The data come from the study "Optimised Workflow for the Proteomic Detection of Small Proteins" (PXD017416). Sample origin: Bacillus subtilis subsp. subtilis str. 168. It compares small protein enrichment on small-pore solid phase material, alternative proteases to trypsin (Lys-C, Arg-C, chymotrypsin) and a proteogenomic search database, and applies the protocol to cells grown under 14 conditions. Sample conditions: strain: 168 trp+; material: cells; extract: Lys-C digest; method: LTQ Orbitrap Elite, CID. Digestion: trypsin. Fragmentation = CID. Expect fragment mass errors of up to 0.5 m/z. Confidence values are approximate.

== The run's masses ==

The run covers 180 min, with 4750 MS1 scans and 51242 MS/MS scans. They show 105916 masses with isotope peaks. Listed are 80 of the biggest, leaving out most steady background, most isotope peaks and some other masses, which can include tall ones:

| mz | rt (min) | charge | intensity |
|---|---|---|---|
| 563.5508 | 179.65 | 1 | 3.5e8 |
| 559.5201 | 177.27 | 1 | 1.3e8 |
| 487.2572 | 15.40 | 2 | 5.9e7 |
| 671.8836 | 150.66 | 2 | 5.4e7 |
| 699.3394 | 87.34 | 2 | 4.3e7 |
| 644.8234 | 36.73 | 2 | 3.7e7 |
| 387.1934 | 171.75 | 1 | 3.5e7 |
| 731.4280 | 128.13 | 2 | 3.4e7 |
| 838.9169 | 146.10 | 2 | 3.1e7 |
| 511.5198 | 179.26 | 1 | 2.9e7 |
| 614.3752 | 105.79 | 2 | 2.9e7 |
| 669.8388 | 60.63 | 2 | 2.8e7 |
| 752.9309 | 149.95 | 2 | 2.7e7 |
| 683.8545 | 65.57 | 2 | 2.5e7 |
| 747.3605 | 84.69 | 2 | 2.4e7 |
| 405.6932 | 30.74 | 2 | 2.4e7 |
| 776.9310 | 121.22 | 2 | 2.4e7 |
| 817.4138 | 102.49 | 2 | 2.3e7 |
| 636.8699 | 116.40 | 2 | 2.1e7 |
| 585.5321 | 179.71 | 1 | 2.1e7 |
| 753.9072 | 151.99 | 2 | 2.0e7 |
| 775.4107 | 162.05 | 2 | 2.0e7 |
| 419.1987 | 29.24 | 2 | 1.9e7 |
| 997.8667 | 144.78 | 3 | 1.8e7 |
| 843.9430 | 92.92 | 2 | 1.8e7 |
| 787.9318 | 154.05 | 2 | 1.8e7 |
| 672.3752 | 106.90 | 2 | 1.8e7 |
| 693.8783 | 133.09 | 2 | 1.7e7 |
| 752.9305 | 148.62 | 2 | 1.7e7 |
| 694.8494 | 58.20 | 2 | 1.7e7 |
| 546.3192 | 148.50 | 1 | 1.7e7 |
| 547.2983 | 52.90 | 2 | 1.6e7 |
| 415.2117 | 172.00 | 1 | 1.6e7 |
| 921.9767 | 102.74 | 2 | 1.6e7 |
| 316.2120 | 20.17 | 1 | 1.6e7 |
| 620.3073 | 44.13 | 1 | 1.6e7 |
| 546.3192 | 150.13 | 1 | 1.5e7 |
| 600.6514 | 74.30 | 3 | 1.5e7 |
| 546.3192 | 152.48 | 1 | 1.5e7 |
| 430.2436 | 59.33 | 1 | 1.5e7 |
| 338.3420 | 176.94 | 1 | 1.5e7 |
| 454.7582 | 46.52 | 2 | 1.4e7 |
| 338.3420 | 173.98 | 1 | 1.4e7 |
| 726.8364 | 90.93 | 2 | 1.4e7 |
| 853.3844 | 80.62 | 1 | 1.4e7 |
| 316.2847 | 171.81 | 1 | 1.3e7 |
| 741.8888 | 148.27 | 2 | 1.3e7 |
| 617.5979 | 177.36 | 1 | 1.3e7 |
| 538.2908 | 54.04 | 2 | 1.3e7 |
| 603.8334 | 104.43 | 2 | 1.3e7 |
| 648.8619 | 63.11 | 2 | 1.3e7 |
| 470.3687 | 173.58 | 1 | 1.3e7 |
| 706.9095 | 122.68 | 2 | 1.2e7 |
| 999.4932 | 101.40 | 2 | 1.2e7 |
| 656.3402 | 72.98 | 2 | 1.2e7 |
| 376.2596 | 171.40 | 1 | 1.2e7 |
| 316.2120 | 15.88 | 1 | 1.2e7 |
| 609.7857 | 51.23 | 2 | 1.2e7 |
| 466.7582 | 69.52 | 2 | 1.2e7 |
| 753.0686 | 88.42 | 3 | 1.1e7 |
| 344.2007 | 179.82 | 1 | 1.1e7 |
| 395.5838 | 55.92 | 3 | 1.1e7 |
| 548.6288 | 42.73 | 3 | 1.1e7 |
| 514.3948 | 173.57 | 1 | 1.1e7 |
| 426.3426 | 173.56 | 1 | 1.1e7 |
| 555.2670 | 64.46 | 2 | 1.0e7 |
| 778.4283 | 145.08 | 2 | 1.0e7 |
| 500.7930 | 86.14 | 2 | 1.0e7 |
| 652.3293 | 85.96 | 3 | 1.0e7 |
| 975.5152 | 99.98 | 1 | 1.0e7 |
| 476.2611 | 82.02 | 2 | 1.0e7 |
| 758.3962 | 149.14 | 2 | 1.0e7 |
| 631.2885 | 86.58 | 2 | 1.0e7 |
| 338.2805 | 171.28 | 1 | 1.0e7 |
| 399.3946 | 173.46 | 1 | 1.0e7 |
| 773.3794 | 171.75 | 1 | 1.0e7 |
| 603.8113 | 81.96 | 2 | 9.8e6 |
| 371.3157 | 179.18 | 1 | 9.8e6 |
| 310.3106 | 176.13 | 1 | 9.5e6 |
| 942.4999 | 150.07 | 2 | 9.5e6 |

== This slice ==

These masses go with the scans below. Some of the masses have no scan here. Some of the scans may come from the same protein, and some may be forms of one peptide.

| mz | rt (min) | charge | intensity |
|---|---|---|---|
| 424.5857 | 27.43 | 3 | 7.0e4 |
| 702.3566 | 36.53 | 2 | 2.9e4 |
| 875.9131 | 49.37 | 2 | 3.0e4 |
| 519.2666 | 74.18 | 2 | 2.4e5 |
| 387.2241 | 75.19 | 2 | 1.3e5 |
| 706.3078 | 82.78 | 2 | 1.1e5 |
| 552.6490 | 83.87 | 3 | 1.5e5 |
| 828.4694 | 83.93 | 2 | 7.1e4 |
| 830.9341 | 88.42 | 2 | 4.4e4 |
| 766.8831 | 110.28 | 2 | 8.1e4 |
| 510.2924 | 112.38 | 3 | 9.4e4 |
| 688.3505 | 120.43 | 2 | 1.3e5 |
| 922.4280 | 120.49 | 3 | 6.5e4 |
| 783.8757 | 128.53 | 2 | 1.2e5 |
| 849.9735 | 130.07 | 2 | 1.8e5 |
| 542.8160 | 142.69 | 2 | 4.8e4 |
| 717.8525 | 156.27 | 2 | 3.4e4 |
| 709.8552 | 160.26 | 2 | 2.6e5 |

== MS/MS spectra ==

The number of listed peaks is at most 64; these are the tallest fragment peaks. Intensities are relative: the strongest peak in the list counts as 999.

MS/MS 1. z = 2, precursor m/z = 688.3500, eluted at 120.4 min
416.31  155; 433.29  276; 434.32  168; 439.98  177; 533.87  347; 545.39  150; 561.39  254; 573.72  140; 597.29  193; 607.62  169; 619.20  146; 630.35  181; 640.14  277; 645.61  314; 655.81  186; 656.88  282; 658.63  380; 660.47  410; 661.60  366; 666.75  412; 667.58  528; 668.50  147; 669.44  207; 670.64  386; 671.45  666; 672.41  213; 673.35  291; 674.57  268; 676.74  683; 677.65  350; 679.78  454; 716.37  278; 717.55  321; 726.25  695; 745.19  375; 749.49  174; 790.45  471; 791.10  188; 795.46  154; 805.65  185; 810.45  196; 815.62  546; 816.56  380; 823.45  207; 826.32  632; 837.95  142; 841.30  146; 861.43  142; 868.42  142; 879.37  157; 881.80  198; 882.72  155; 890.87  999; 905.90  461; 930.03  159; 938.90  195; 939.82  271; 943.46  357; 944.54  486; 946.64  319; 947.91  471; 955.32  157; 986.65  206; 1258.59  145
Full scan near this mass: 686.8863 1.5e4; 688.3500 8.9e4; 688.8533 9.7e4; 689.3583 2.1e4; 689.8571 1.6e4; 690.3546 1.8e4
Top hit: LLYYYVQSPMV
Confidence: 90%
Lower-ranked matches: none close
Interpreted peaks: y_4 433.29, y_5 561.39, y_6 660.47, parent-18(2+) 679.78, b_5 716.37, b_6 815.62, y_7 823.45, b_7 943.46, y_8 986.65, b_10 1258.59

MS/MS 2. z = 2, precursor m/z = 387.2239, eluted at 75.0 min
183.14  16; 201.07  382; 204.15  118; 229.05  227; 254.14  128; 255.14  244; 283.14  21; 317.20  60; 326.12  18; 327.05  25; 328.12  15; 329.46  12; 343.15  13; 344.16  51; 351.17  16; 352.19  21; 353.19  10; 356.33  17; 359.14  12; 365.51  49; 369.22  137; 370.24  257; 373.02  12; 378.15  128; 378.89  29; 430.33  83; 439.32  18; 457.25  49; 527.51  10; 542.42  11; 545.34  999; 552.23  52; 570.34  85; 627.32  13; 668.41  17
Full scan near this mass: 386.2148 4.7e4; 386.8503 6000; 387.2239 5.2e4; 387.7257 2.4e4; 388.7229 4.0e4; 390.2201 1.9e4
Top hit: DLDLIGK
Confidence: 99%
Lower-ranked matches: none close
Interpreted peaks: a_2 201.07, y_2 204.15, b_2 229.05, y_3 317.20, b_3 344.16, parent-18(2+) 378.15, y_4 430.33, b_4 457.25, y_5 545.34, b_5-18 552.23, b_5 570.34

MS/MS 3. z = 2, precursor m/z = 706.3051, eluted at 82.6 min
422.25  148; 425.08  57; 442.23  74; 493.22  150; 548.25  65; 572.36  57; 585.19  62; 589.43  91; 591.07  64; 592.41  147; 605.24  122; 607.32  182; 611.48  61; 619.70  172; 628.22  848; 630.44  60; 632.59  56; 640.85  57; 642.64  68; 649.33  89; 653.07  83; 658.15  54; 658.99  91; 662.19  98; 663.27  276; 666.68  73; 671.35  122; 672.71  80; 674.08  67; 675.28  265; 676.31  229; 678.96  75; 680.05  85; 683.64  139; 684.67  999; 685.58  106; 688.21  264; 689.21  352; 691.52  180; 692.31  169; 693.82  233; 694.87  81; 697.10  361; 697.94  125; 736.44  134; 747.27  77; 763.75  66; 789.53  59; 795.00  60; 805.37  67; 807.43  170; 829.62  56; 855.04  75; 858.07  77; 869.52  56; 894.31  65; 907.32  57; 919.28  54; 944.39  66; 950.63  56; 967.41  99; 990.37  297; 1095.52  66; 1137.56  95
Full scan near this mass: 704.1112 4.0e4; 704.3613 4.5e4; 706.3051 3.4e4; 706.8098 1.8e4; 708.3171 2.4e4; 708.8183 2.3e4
Top hit: (carb)-LC(cam)QC(cam)AENAFQK
Confidence: 90%
Lower-ranked matches: none close
Interpreted peaks: y_3 422.25, y_4 493.22, y_9(2+) 548.25, b_4 605.24, y_5 607.32, y_10(2+) 628.22, parent-18(2+) 697.10, y_6 736.44, b_6 805.37, y_7 807.43, b_7 919.28, y_8 967.41, b_8 990.37, y_9 1095.52, b_9 1137.56

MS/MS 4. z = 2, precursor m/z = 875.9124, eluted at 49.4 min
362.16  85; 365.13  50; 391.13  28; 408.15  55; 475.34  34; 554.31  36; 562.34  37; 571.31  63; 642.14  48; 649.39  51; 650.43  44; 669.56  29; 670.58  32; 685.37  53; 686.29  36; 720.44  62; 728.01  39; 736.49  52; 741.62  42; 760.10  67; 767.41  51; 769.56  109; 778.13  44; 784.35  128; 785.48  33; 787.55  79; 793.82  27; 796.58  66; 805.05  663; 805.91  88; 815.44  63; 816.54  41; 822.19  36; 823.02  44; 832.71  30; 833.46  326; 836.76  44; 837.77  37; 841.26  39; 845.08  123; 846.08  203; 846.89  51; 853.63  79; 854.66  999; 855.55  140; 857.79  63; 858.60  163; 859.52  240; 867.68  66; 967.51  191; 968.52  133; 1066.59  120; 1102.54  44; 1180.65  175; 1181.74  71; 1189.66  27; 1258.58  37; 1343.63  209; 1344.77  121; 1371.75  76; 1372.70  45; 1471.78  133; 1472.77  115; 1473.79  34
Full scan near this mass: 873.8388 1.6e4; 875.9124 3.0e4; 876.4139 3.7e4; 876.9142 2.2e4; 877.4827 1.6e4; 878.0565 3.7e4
Top hit: (carb)-VHQYNVSC(cam)ASSISQK
Confidence: 85%
Lower-ranked matches: none close
Interpreted peaks: y_3 362.16, b_3-17 391.13, b_3 408.15, y_4 475.34, b_4-17 554.31, y_5 562.34, b_4 571.31, y_6 649.39, b_5 685.37, y_7 720.44, y_13(2+) 736.49, b_6-17 767.41, b_6 784.35, b_6+i 785.48, y_14(2+) 805.05, y_9 967.51, y_9+i 968.52, y_10 1066.59, b_9 1102.54, y_11 1180.65, y_11+i 1181.74, b_10 1189.66, b_11-18 1258.58, y_12 1343.63, y_12+i 1344.77, b_12-18 1371.75, y_13 1471.78, y_13+i 1472.77

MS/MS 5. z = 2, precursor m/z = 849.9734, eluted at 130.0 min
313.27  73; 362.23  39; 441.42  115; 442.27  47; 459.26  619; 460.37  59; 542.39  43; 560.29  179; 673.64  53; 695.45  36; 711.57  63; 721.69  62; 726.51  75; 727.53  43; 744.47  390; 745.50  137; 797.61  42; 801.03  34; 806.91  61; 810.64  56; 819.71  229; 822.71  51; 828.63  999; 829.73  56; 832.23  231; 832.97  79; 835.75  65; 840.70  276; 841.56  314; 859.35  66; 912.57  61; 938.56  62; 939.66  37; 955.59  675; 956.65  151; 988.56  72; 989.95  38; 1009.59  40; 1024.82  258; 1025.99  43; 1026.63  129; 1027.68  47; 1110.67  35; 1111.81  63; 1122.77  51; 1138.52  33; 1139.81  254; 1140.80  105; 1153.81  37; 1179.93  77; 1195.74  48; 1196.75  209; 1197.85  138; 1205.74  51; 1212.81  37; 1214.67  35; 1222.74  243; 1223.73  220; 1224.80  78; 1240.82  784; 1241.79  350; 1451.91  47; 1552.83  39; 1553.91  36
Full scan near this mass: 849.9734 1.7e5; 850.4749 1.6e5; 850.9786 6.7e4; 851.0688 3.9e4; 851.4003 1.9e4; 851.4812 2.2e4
Top hit: (carb)-LTARLIEDALTPNTK
Confidence: 80%
Lower-ranked matches: none close
Interpreted peaks: y_3 362.23, y_4-18 441.42, y_4 459.26, y_4+i 460.37, y_5 560.29, y_6 673.64, b_6 711.57, y_13(2+) 721.69, y_7 744.47, y_7+i 745.50, b_7-18 822.71, b_7 840.70, b_8-17 938.56, b_8-17+i 939.66, b_8 955.59, b_8+i 956.65, y_9 988.56, b_9-17 1009.59, b_9 1026.63, b_9+i 1027.68, a_10 1111.81, b_10-17 1122.77, b_10 1139.81, b_10+i 1140.80, y_11-18 1196.75, y_11-18+i 1197.85, a_11 1212.81, y_11 1214.67, b_11-18 1222.74, b_11 1240.82, b_11+i 1241.79, b_13 1451.91, b_14 1552.83, b_14+i 1553.91

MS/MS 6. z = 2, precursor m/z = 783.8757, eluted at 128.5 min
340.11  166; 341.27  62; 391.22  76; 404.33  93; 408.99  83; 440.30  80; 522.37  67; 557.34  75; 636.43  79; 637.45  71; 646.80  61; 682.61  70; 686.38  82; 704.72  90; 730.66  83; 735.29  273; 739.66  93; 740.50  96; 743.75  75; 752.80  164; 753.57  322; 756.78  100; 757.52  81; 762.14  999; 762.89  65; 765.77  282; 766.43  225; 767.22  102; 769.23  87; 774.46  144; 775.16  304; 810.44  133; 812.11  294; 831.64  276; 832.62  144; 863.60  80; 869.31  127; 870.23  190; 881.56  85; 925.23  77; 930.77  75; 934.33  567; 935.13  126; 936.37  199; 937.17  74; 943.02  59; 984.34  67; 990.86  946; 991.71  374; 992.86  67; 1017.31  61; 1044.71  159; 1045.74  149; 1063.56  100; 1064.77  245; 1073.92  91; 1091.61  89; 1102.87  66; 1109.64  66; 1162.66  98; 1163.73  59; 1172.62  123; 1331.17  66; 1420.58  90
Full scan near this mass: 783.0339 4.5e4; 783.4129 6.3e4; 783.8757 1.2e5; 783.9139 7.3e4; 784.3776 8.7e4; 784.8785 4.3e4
Top hit: (carb)-AETIVEAGDGWTFK
Confidence: 85%
Lower-ranked matches: none close
Interpreted peaks: b_4-18 440.30, b_5 557.34, b_6 686.38, y_6 753.57, b_7 757.52, parent-18(2+) 775.16, y_7 810.44, y_8 881.56, y_10-18 1091.61, y_10 1109.64, b_11 1172.62, b_13 1420.58

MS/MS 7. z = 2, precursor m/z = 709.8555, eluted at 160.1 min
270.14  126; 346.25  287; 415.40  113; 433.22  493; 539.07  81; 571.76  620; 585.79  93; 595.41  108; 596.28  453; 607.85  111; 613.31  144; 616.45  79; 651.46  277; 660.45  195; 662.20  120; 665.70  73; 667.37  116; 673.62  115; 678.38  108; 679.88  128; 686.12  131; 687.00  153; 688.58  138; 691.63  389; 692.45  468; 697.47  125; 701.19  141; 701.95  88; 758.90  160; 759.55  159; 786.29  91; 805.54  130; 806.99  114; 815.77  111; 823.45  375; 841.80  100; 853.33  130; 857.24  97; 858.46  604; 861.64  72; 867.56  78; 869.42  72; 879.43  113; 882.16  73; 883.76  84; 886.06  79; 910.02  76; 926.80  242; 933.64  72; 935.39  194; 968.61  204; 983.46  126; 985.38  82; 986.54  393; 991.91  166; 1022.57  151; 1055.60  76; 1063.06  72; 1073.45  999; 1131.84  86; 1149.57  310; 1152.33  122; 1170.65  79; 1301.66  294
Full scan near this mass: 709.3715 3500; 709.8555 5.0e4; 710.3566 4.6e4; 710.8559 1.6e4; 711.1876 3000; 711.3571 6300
Against scan 1, this peptide measures about 43.01 Da heavier. Recurring here: that scan's y_4, y_6, y_7 and y_8. Shifted by that mass: that scan's b_5 to 759.55, b_6 to 858.46, b_10 to 1301.66.
Top hit: (carb)-LLYYYVQSPMV
Confidence: 90%
Lower-ranked matches: none close
Interpreted peaks: b_2 270.14, y_3 346.25, y_4 433.22, b_4 596.28, y_6 660.45, b_5 759.55, y_7 823.45, b_6 858.46, y_8 986.54, b_8-18 1055.60, b_8 1073.45, y_9 1149.57, b_9 1170.65, b_10 1301.66

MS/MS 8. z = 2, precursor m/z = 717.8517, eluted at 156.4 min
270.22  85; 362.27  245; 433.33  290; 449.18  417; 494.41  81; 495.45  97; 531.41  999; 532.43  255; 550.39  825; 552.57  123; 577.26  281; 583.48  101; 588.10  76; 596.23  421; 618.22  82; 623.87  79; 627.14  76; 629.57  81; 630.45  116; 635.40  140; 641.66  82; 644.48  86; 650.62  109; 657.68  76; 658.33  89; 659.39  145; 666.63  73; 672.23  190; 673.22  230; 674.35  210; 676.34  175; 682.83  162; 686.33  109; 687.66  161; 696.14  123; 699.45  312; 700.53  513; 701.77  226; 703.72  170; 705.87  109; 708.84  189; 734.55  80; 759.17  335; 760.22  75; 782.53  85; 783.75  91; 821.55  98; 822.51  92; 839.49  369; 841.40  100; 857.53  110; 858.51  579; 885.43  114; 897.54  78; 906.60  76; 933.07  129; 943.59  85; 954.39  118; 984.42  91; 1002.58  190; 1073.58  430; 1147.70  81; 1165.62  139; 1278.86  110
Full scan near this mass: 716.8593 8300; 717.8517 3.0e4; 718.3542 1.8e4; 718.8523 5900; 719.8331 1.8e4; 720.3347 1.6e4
Relative to scan 7, the neutral mass is about 15.99 Da heavier. Shared peaks include scan 7's b_2, b_4, b_6 and b_8. Shifted by that mass: scan 7's y_3 to 362.27, y_4 to 449.18, y_6 to 676.34, y_7 to 839.49, y_8 to 1002.58.
Top hit: (carb)-LLYYYVQSPM(ox)V
Confidence: 90%
Lower-ranked matches: none close
Interpreted peaks: b_2 270.22, y_3 362.27, b_3 433.33, y_4 449.18, y_5 577.26, b_4 596.23, y_6-18 658.33, y_6-17 659.39, y_6 676.34, parent-18(2+) 708.84, y_7 839.49, b_6 858.51, y_8 1002.58, b_8 1073.58, y_9 1165.62

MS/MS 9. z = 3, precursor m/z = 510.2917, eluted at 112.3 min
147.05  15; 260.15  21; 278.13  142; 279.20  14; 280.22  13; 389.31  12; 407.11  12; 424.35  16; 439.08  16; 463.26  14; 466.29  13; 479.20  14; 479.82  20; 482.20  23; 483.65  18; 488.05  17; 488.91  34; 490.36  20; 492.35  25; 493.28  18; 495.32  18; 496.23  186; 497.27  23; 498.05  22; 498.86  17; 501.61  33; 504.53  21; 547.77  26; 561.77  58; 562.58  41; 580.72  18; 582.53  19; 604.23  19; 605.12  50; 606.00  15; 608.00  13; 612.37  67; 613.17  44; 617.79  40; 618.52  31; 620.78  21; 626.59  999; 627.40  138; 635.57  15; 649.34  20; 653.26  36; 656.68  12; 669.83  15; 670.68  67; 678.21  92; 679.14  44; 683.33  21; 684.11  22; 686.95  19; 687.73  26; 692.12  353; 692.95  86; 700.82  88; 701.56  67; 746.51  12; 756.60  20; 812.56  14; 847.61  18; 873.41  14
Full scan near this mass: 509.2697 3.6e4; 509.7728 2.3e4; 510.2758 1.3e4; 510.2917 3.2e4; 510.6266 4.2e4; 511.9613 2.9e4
Top hit: (carb)-IGRIVALAREEMK
Confidence: 90%
Lower-ranked matches: none close
Interpreted peaks: y_2 278.13, b_10(2+) 561.77, b_11(2+) 626.59, b_6 653.26, y_12-18(2+) or y_12-17(2+) 678.21, y_5 or b_12(2+) 692.12

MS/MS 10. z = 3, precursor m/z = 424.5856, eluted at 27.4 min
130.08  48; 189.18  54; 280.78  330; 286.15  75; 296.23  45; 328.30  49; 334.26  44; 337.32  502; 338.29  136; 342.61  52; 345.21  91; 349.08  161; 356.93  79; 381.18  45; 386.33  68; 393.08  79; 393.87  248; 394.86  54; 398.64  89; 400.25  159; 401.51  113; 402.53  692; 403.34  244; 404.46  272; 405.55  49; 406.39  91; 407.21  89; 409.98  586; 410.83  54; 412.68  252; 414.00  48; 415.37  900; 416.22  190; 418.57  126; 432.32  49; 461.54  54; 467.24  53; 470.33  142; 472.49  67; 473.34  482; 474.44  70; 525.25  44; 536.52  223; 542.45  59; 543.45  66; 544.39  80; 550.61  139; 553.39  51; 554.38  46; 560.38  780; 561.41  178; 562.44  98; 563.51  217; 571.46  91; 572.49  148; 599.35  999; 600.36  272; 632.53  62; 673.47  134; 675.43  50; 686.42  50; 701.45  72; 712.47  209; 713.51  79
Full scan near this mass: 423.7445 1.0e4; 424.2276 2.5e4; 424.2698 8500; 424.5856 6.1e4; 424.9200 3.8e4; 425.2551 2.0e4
Top hit: AREIEISGIRK
Confidence: 99%
Lower-ranked matches: none close
Interpreted peaks: y_1-17 130.08, y_5(2+) 280.78, y_6(2+) 337.32, y_9(3+) 349.08, b_7(2+) 400.25, parent-18(3+) 418.57, b_4 470.33, y_4 473.34, y_4+i 474.44, y_5 560.38, y_5+i 561.41, b_10(2+) 563.51, b_5 599.35, b_5+i 600.36, y_6 673.47, b_6 712.47, b_6+i 713.51

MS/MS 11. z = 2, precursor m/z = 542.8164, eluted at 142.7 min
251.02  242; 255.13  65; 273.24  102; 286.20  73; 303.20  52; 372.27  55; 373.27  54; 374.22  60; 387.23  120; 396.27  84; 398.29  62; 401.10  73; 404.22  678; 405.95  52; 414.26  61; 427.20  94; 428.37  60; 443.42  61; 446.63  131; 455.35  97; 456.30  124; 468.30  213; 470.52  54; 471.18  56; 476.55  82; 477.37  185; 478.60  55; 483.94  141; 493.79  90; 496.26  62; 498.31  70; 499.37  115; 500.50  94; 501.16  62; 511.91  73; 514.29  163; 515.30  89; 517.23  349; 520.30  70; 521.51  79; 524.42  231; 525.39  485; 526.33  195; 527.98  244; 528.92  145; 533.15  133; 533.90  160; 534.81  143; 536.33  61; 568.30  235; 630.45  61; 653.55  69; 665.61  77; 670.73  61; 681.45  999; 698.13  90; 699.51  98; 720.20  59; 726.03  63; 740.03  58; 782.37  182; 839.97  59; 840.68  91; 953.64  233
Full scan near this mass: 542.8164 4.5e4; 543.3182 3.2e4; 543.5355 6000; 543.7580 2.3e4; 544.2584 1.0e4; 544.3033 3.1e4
Top hit: DEPIILTK(carb)L
Confidence: 90%
Lower-ranked matches: none close
Interpreted peaks: y_2-17 286.20, y_2 303.20, y_6(2+) 372.27, y_3-17 387.23, y_3 404.22, b_4 455.35, y_4-18 499.37, y_4 517.23, parent-18(2+) 533.90, b_5 568.30, y_5 630.45, b_6 681.45, b_7 782.37, y_7 840.68, b_8 953.64

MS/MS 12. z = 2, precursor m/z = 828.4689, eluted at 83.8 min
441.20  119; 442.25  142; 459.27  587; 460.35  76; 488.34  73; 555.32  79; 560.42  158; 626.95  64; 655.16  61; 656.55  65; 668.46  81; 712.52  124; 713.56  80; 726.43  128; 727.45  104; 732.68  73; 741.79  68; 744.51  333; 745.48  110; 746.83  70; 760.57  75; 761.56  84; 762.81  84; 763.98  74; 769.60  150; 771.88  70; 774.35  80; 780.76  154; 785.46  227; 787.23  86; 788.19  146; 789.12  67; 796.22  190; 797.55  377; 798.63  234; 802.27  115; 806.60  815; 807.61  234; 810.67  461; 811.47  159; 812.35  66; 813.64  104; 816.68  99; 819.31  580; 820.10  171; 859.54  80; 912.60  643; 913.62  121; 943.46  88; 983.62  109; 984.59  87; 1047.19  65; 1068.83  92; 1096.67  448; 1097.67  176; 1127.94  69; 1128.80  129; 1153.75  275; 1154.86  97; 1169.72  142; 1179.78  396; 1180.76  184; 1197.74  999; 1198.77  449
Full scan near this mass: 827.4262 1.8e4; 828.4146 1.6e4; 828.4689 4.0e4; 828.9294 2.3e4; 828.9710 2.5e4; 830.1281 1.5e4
Top hit: LTARLIEDALTPNTK
Confidence: 99%
Lower-ranked matches: none close
Interpreted peaks: b_4 or y_4-17 442.25, y_4 459.27, y_4+i 460.35, b_5 555.32, y_5 560.42, y_6-17 656.55, b_6 668.46, y_7-18 726.43, y_7 744.51, y_7+i 745.48, b_7 797.55, b_7+i 798.63, parent-18(2+) 819.31, y_8 859.54, b_8 912.60, b_8+i 913.62, b_9 983.62, b_10 1096.67, b_10+i 1097.67, a_11 1169.72, b_11-18 1179.78, b_11-18+i 1180.76, b_11 1197.74, b_11+i 1198.77

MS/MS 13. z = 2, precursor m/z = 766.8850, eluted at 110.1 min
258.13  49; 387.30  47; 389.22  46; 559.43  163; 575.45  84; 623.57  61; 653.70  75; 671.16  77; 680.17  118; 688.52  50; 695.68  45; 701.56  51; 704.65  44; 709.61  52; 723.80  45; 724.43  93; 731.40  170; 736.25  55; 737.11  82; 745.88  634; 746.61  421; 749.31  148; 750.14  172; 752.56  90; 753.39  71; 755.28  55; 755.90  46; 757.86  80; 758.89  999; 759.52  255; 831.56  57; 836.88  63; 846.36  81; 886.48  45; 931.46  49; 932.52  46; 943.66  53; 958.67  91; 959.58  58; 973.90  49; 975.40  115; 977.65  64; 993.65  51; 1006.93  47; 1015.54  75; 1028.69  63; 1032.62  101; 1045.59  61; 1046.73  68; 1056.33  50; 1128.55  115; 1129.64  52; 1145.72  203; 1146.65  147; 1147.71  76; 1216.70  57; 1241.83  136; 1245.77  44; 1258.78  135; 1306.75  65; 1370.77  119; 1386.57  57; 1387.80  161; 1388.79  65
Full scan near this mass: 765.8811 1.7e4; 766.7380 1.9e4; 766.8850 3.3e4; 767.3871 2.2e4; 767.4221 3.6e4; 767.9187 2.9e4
Top hit: (carb)-MIVTNDQELEGLK
Confidence: 35%
Lower-ranked matches: none close
Interpreted peaks: b_3 387.30, y_5 559.43, y_12(2+) 680.17, y_6 688.52, parent-18(2+) 757.86, y_8 931.46, y_9 1045.59, y_10-18 1128.55, b_10 1216.70, b_12 1386.57

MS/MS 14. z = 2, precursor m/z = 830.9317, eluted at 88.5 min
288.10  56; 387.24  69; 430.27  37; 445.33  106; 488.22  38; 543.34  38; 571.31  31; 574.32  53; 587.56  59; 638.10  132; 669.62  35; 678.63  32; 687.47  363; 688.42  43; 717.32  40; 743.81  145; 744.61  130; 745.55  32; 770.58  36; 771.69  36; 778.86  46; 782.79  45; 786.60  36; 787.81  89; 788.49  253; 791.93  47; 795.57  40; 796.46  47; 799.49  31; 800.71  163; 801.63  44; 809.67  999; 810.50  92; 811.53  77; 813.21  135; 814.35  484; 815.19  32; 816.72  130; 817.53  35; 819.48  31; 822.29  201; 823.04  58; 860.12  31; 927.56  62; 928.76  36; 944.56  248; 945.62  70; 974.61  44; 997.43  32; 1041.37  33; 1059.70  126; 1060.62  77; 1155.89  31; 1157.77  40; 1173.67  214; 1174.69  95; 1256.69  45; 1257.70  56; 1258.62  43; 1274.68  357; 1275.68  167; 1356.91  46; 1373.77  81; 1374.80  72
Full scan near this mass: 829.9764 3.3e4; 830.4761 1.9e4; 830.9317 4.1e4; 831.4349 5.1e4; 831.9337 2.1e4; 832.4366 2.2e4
Top hit: (carb)-MIVTNDQELEGLKK
Confidence: 85%
Lower-ranked matches: none close
Interpreted peaks: b_2 288.10, b_3 387.24, y_4 445.33, b_4 488.22, y_11(2+) 638.10, y_6 687.47, y_6+i 688.42, b_6 717.32, y_13(2+) 743.81, y_7-17 799.49, parent-18(2+) 822.29, y_8-17 927.56, y_8 944.56, y_8+i 945.62, y_9 1059.70, y_9+i 1060.62, y_10 1173.67, y_10+i 1174.69, y_11-17 1257.70, y_11-17+i 1258.62, y_11 1274.68, y_11+i 1275.68, y_12 1373.77, y_12+i 1374.80

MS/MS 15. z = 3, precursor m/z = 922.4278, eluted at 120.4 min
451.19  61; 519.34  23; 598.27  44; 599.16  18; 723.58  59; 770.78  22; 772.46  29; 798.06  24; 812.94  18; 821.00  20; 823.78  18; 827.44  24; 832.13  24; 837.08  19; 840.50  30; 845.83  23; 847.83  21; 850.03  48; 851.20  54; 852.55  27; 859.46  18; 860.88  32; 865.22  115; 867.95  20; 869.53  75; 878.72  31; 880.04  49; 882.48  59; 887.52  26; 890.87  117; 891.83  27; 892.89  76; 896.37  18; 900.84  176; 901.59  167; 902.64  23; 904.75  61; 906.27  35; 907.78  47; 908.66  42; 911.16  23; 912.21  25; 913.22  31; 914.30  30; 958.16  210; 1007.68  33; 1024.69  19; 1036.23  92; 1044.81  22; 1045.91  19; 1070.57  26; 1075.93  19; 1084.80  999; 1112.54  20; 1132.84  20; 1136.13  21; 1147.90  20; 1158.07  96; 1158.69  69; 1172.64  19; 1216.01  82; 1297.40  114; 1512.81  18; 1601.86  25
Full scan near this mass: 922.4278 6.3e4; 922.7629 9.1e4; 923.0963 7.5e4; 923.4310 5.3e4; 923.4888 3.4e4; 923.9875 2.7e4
Top hit: (carb)-EYDFPGVTC(cam)ISVNDEVAHGIPSTSK
Confidence: 85%
Lower-ranked matches: none close
Interpreted peaks: b_3 451.19, y_5 519.34, b_4 598.27, b_4+i 599.16, y_16(2+) 827.44, b_7 851.20, y_24(3+) 865.22, y_17(2+) 907.78, y_18(2+) 958.16, y_19(2+) 1007.68, y_20(2+) 1036.23, y_21(2+) 1084.80, b_9 1112.54, y_22(2+) 1158.07, b_22(2+) or y_23(2+) 1216.01, y_24(2+) 1297.40

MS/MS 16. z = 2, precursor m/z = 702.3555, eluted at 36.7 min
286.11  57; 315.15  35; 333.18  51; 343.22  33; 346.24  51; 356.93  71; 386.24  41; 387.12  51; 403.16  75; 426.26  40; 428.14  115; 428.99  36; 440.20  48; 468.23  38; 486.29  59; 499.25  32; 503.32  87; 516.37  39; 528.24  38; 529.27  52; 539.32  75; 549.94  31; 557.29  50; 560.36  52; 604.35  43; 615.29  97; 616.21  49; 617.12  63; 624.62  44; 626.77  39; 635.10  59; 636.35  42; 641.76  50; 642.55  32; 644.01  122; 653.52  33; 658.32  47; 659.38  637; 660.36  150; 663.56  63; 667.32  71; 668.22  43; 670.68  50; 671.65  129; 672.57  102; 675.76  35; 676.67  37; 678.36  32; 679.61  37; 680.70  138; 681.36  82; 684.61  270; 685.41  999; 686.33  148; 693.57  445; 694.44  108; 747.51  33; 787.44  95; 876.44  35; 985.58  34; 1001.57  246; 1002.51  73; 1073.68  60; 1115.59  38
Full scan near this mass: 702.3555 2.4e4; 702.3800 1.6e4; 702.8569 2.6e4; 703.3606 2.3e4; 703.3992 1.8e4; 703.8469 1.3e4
Top hit: (carb)-KREAMQTINNGV
Confidence: 80%
Lower-ranked matches: none close
Interpreted peaks: y_4-17 386.24, y_4 403.16, b_3-17 440.20, y_5-17 499.25, y_5 516.37, b_4 528.24, b_10(2+) 615.29, b_11(2+) 644.01, b_5 659.38, b_5+i 660.36, parent-18(2+) 693.57, b_6 787.44, y_8 876.44, b_8 1001.57, b_8+i 1002.51, b_9 1115.59

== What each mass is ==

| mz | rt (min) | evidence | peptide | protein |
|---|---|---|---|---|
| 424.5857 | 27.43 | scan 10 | AREIEISGIRK | dapX |
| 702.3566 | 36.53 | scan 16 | (carb)-KREAMQTINNGV (uncertain) | dapX, if the peptide is right |
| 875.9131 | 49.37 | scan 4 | (carb)-VHQYNVSC(cam)ASSISQK | dapX |
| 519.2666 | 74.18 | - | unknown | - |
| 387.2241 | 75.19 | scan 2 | DLDLIGK | mapB |
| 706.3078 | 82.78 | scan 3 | (carb)-LC(cam)QC(cam)AENAFQK | mapB |
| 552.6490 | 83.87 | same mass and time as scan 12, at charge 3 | LTARLIEDALTPNTK | dapX |
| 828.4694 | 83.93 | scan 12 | LTARLIEDALTPNTK | dapX |
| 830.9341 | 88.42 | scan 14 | (carb)-MIVTNDQELEGLKK | mapB |
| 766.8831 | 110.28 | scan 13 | (carb)-MIVTNDQELEGLK (only a guess) | mapB, if the peptide is right |
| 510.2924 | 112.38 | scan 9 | (carb)-IGRIVALAREEMK | mapB |
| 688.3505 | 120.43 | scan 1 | LLYYYVQSPMV | yhfE |
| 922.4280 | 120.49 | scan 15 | (carb)-EYDFPGVTC(cam)ISVNDEVAHGIPSTSK | mapB |
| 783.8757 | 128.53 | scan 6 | (carb)-AETIVEAGDGWTFK | mapB |
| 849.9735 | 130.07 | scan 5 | (carb)-LTARLIEDALTPNTK (uncertain) | dapX, if the peptide is right |
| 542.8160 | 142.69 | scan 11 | DEPIILTK(carb)L | mapB |
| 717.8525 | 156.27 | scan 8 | (carb)-LLYYYVQSPM(ox)V | yhfE |
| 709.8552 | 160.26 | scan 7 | (carb)-LLYYYVQSPMV | yhfE |

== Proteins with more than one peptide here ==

- Scans 2, 3, 6, 9, 11, 14 and 15: 7 peptides of Methionine aminopeptidase 2 (mapB, O34484). These scans cover residues 1-27, 38-44, 59-83, 122-132, 209-222 and 241-249 of its 249 residues. Scan 13 may belong here too.
- Scans 4, 10 and 12: 3 peptides of Probable N-acetyl-LL-diaminopimelate aminotransferase (dapX, P16524). These scans cover residues 9-19, 149-163 and 256-270 of its 393 residues. Scans 5 and 16 may belong here too.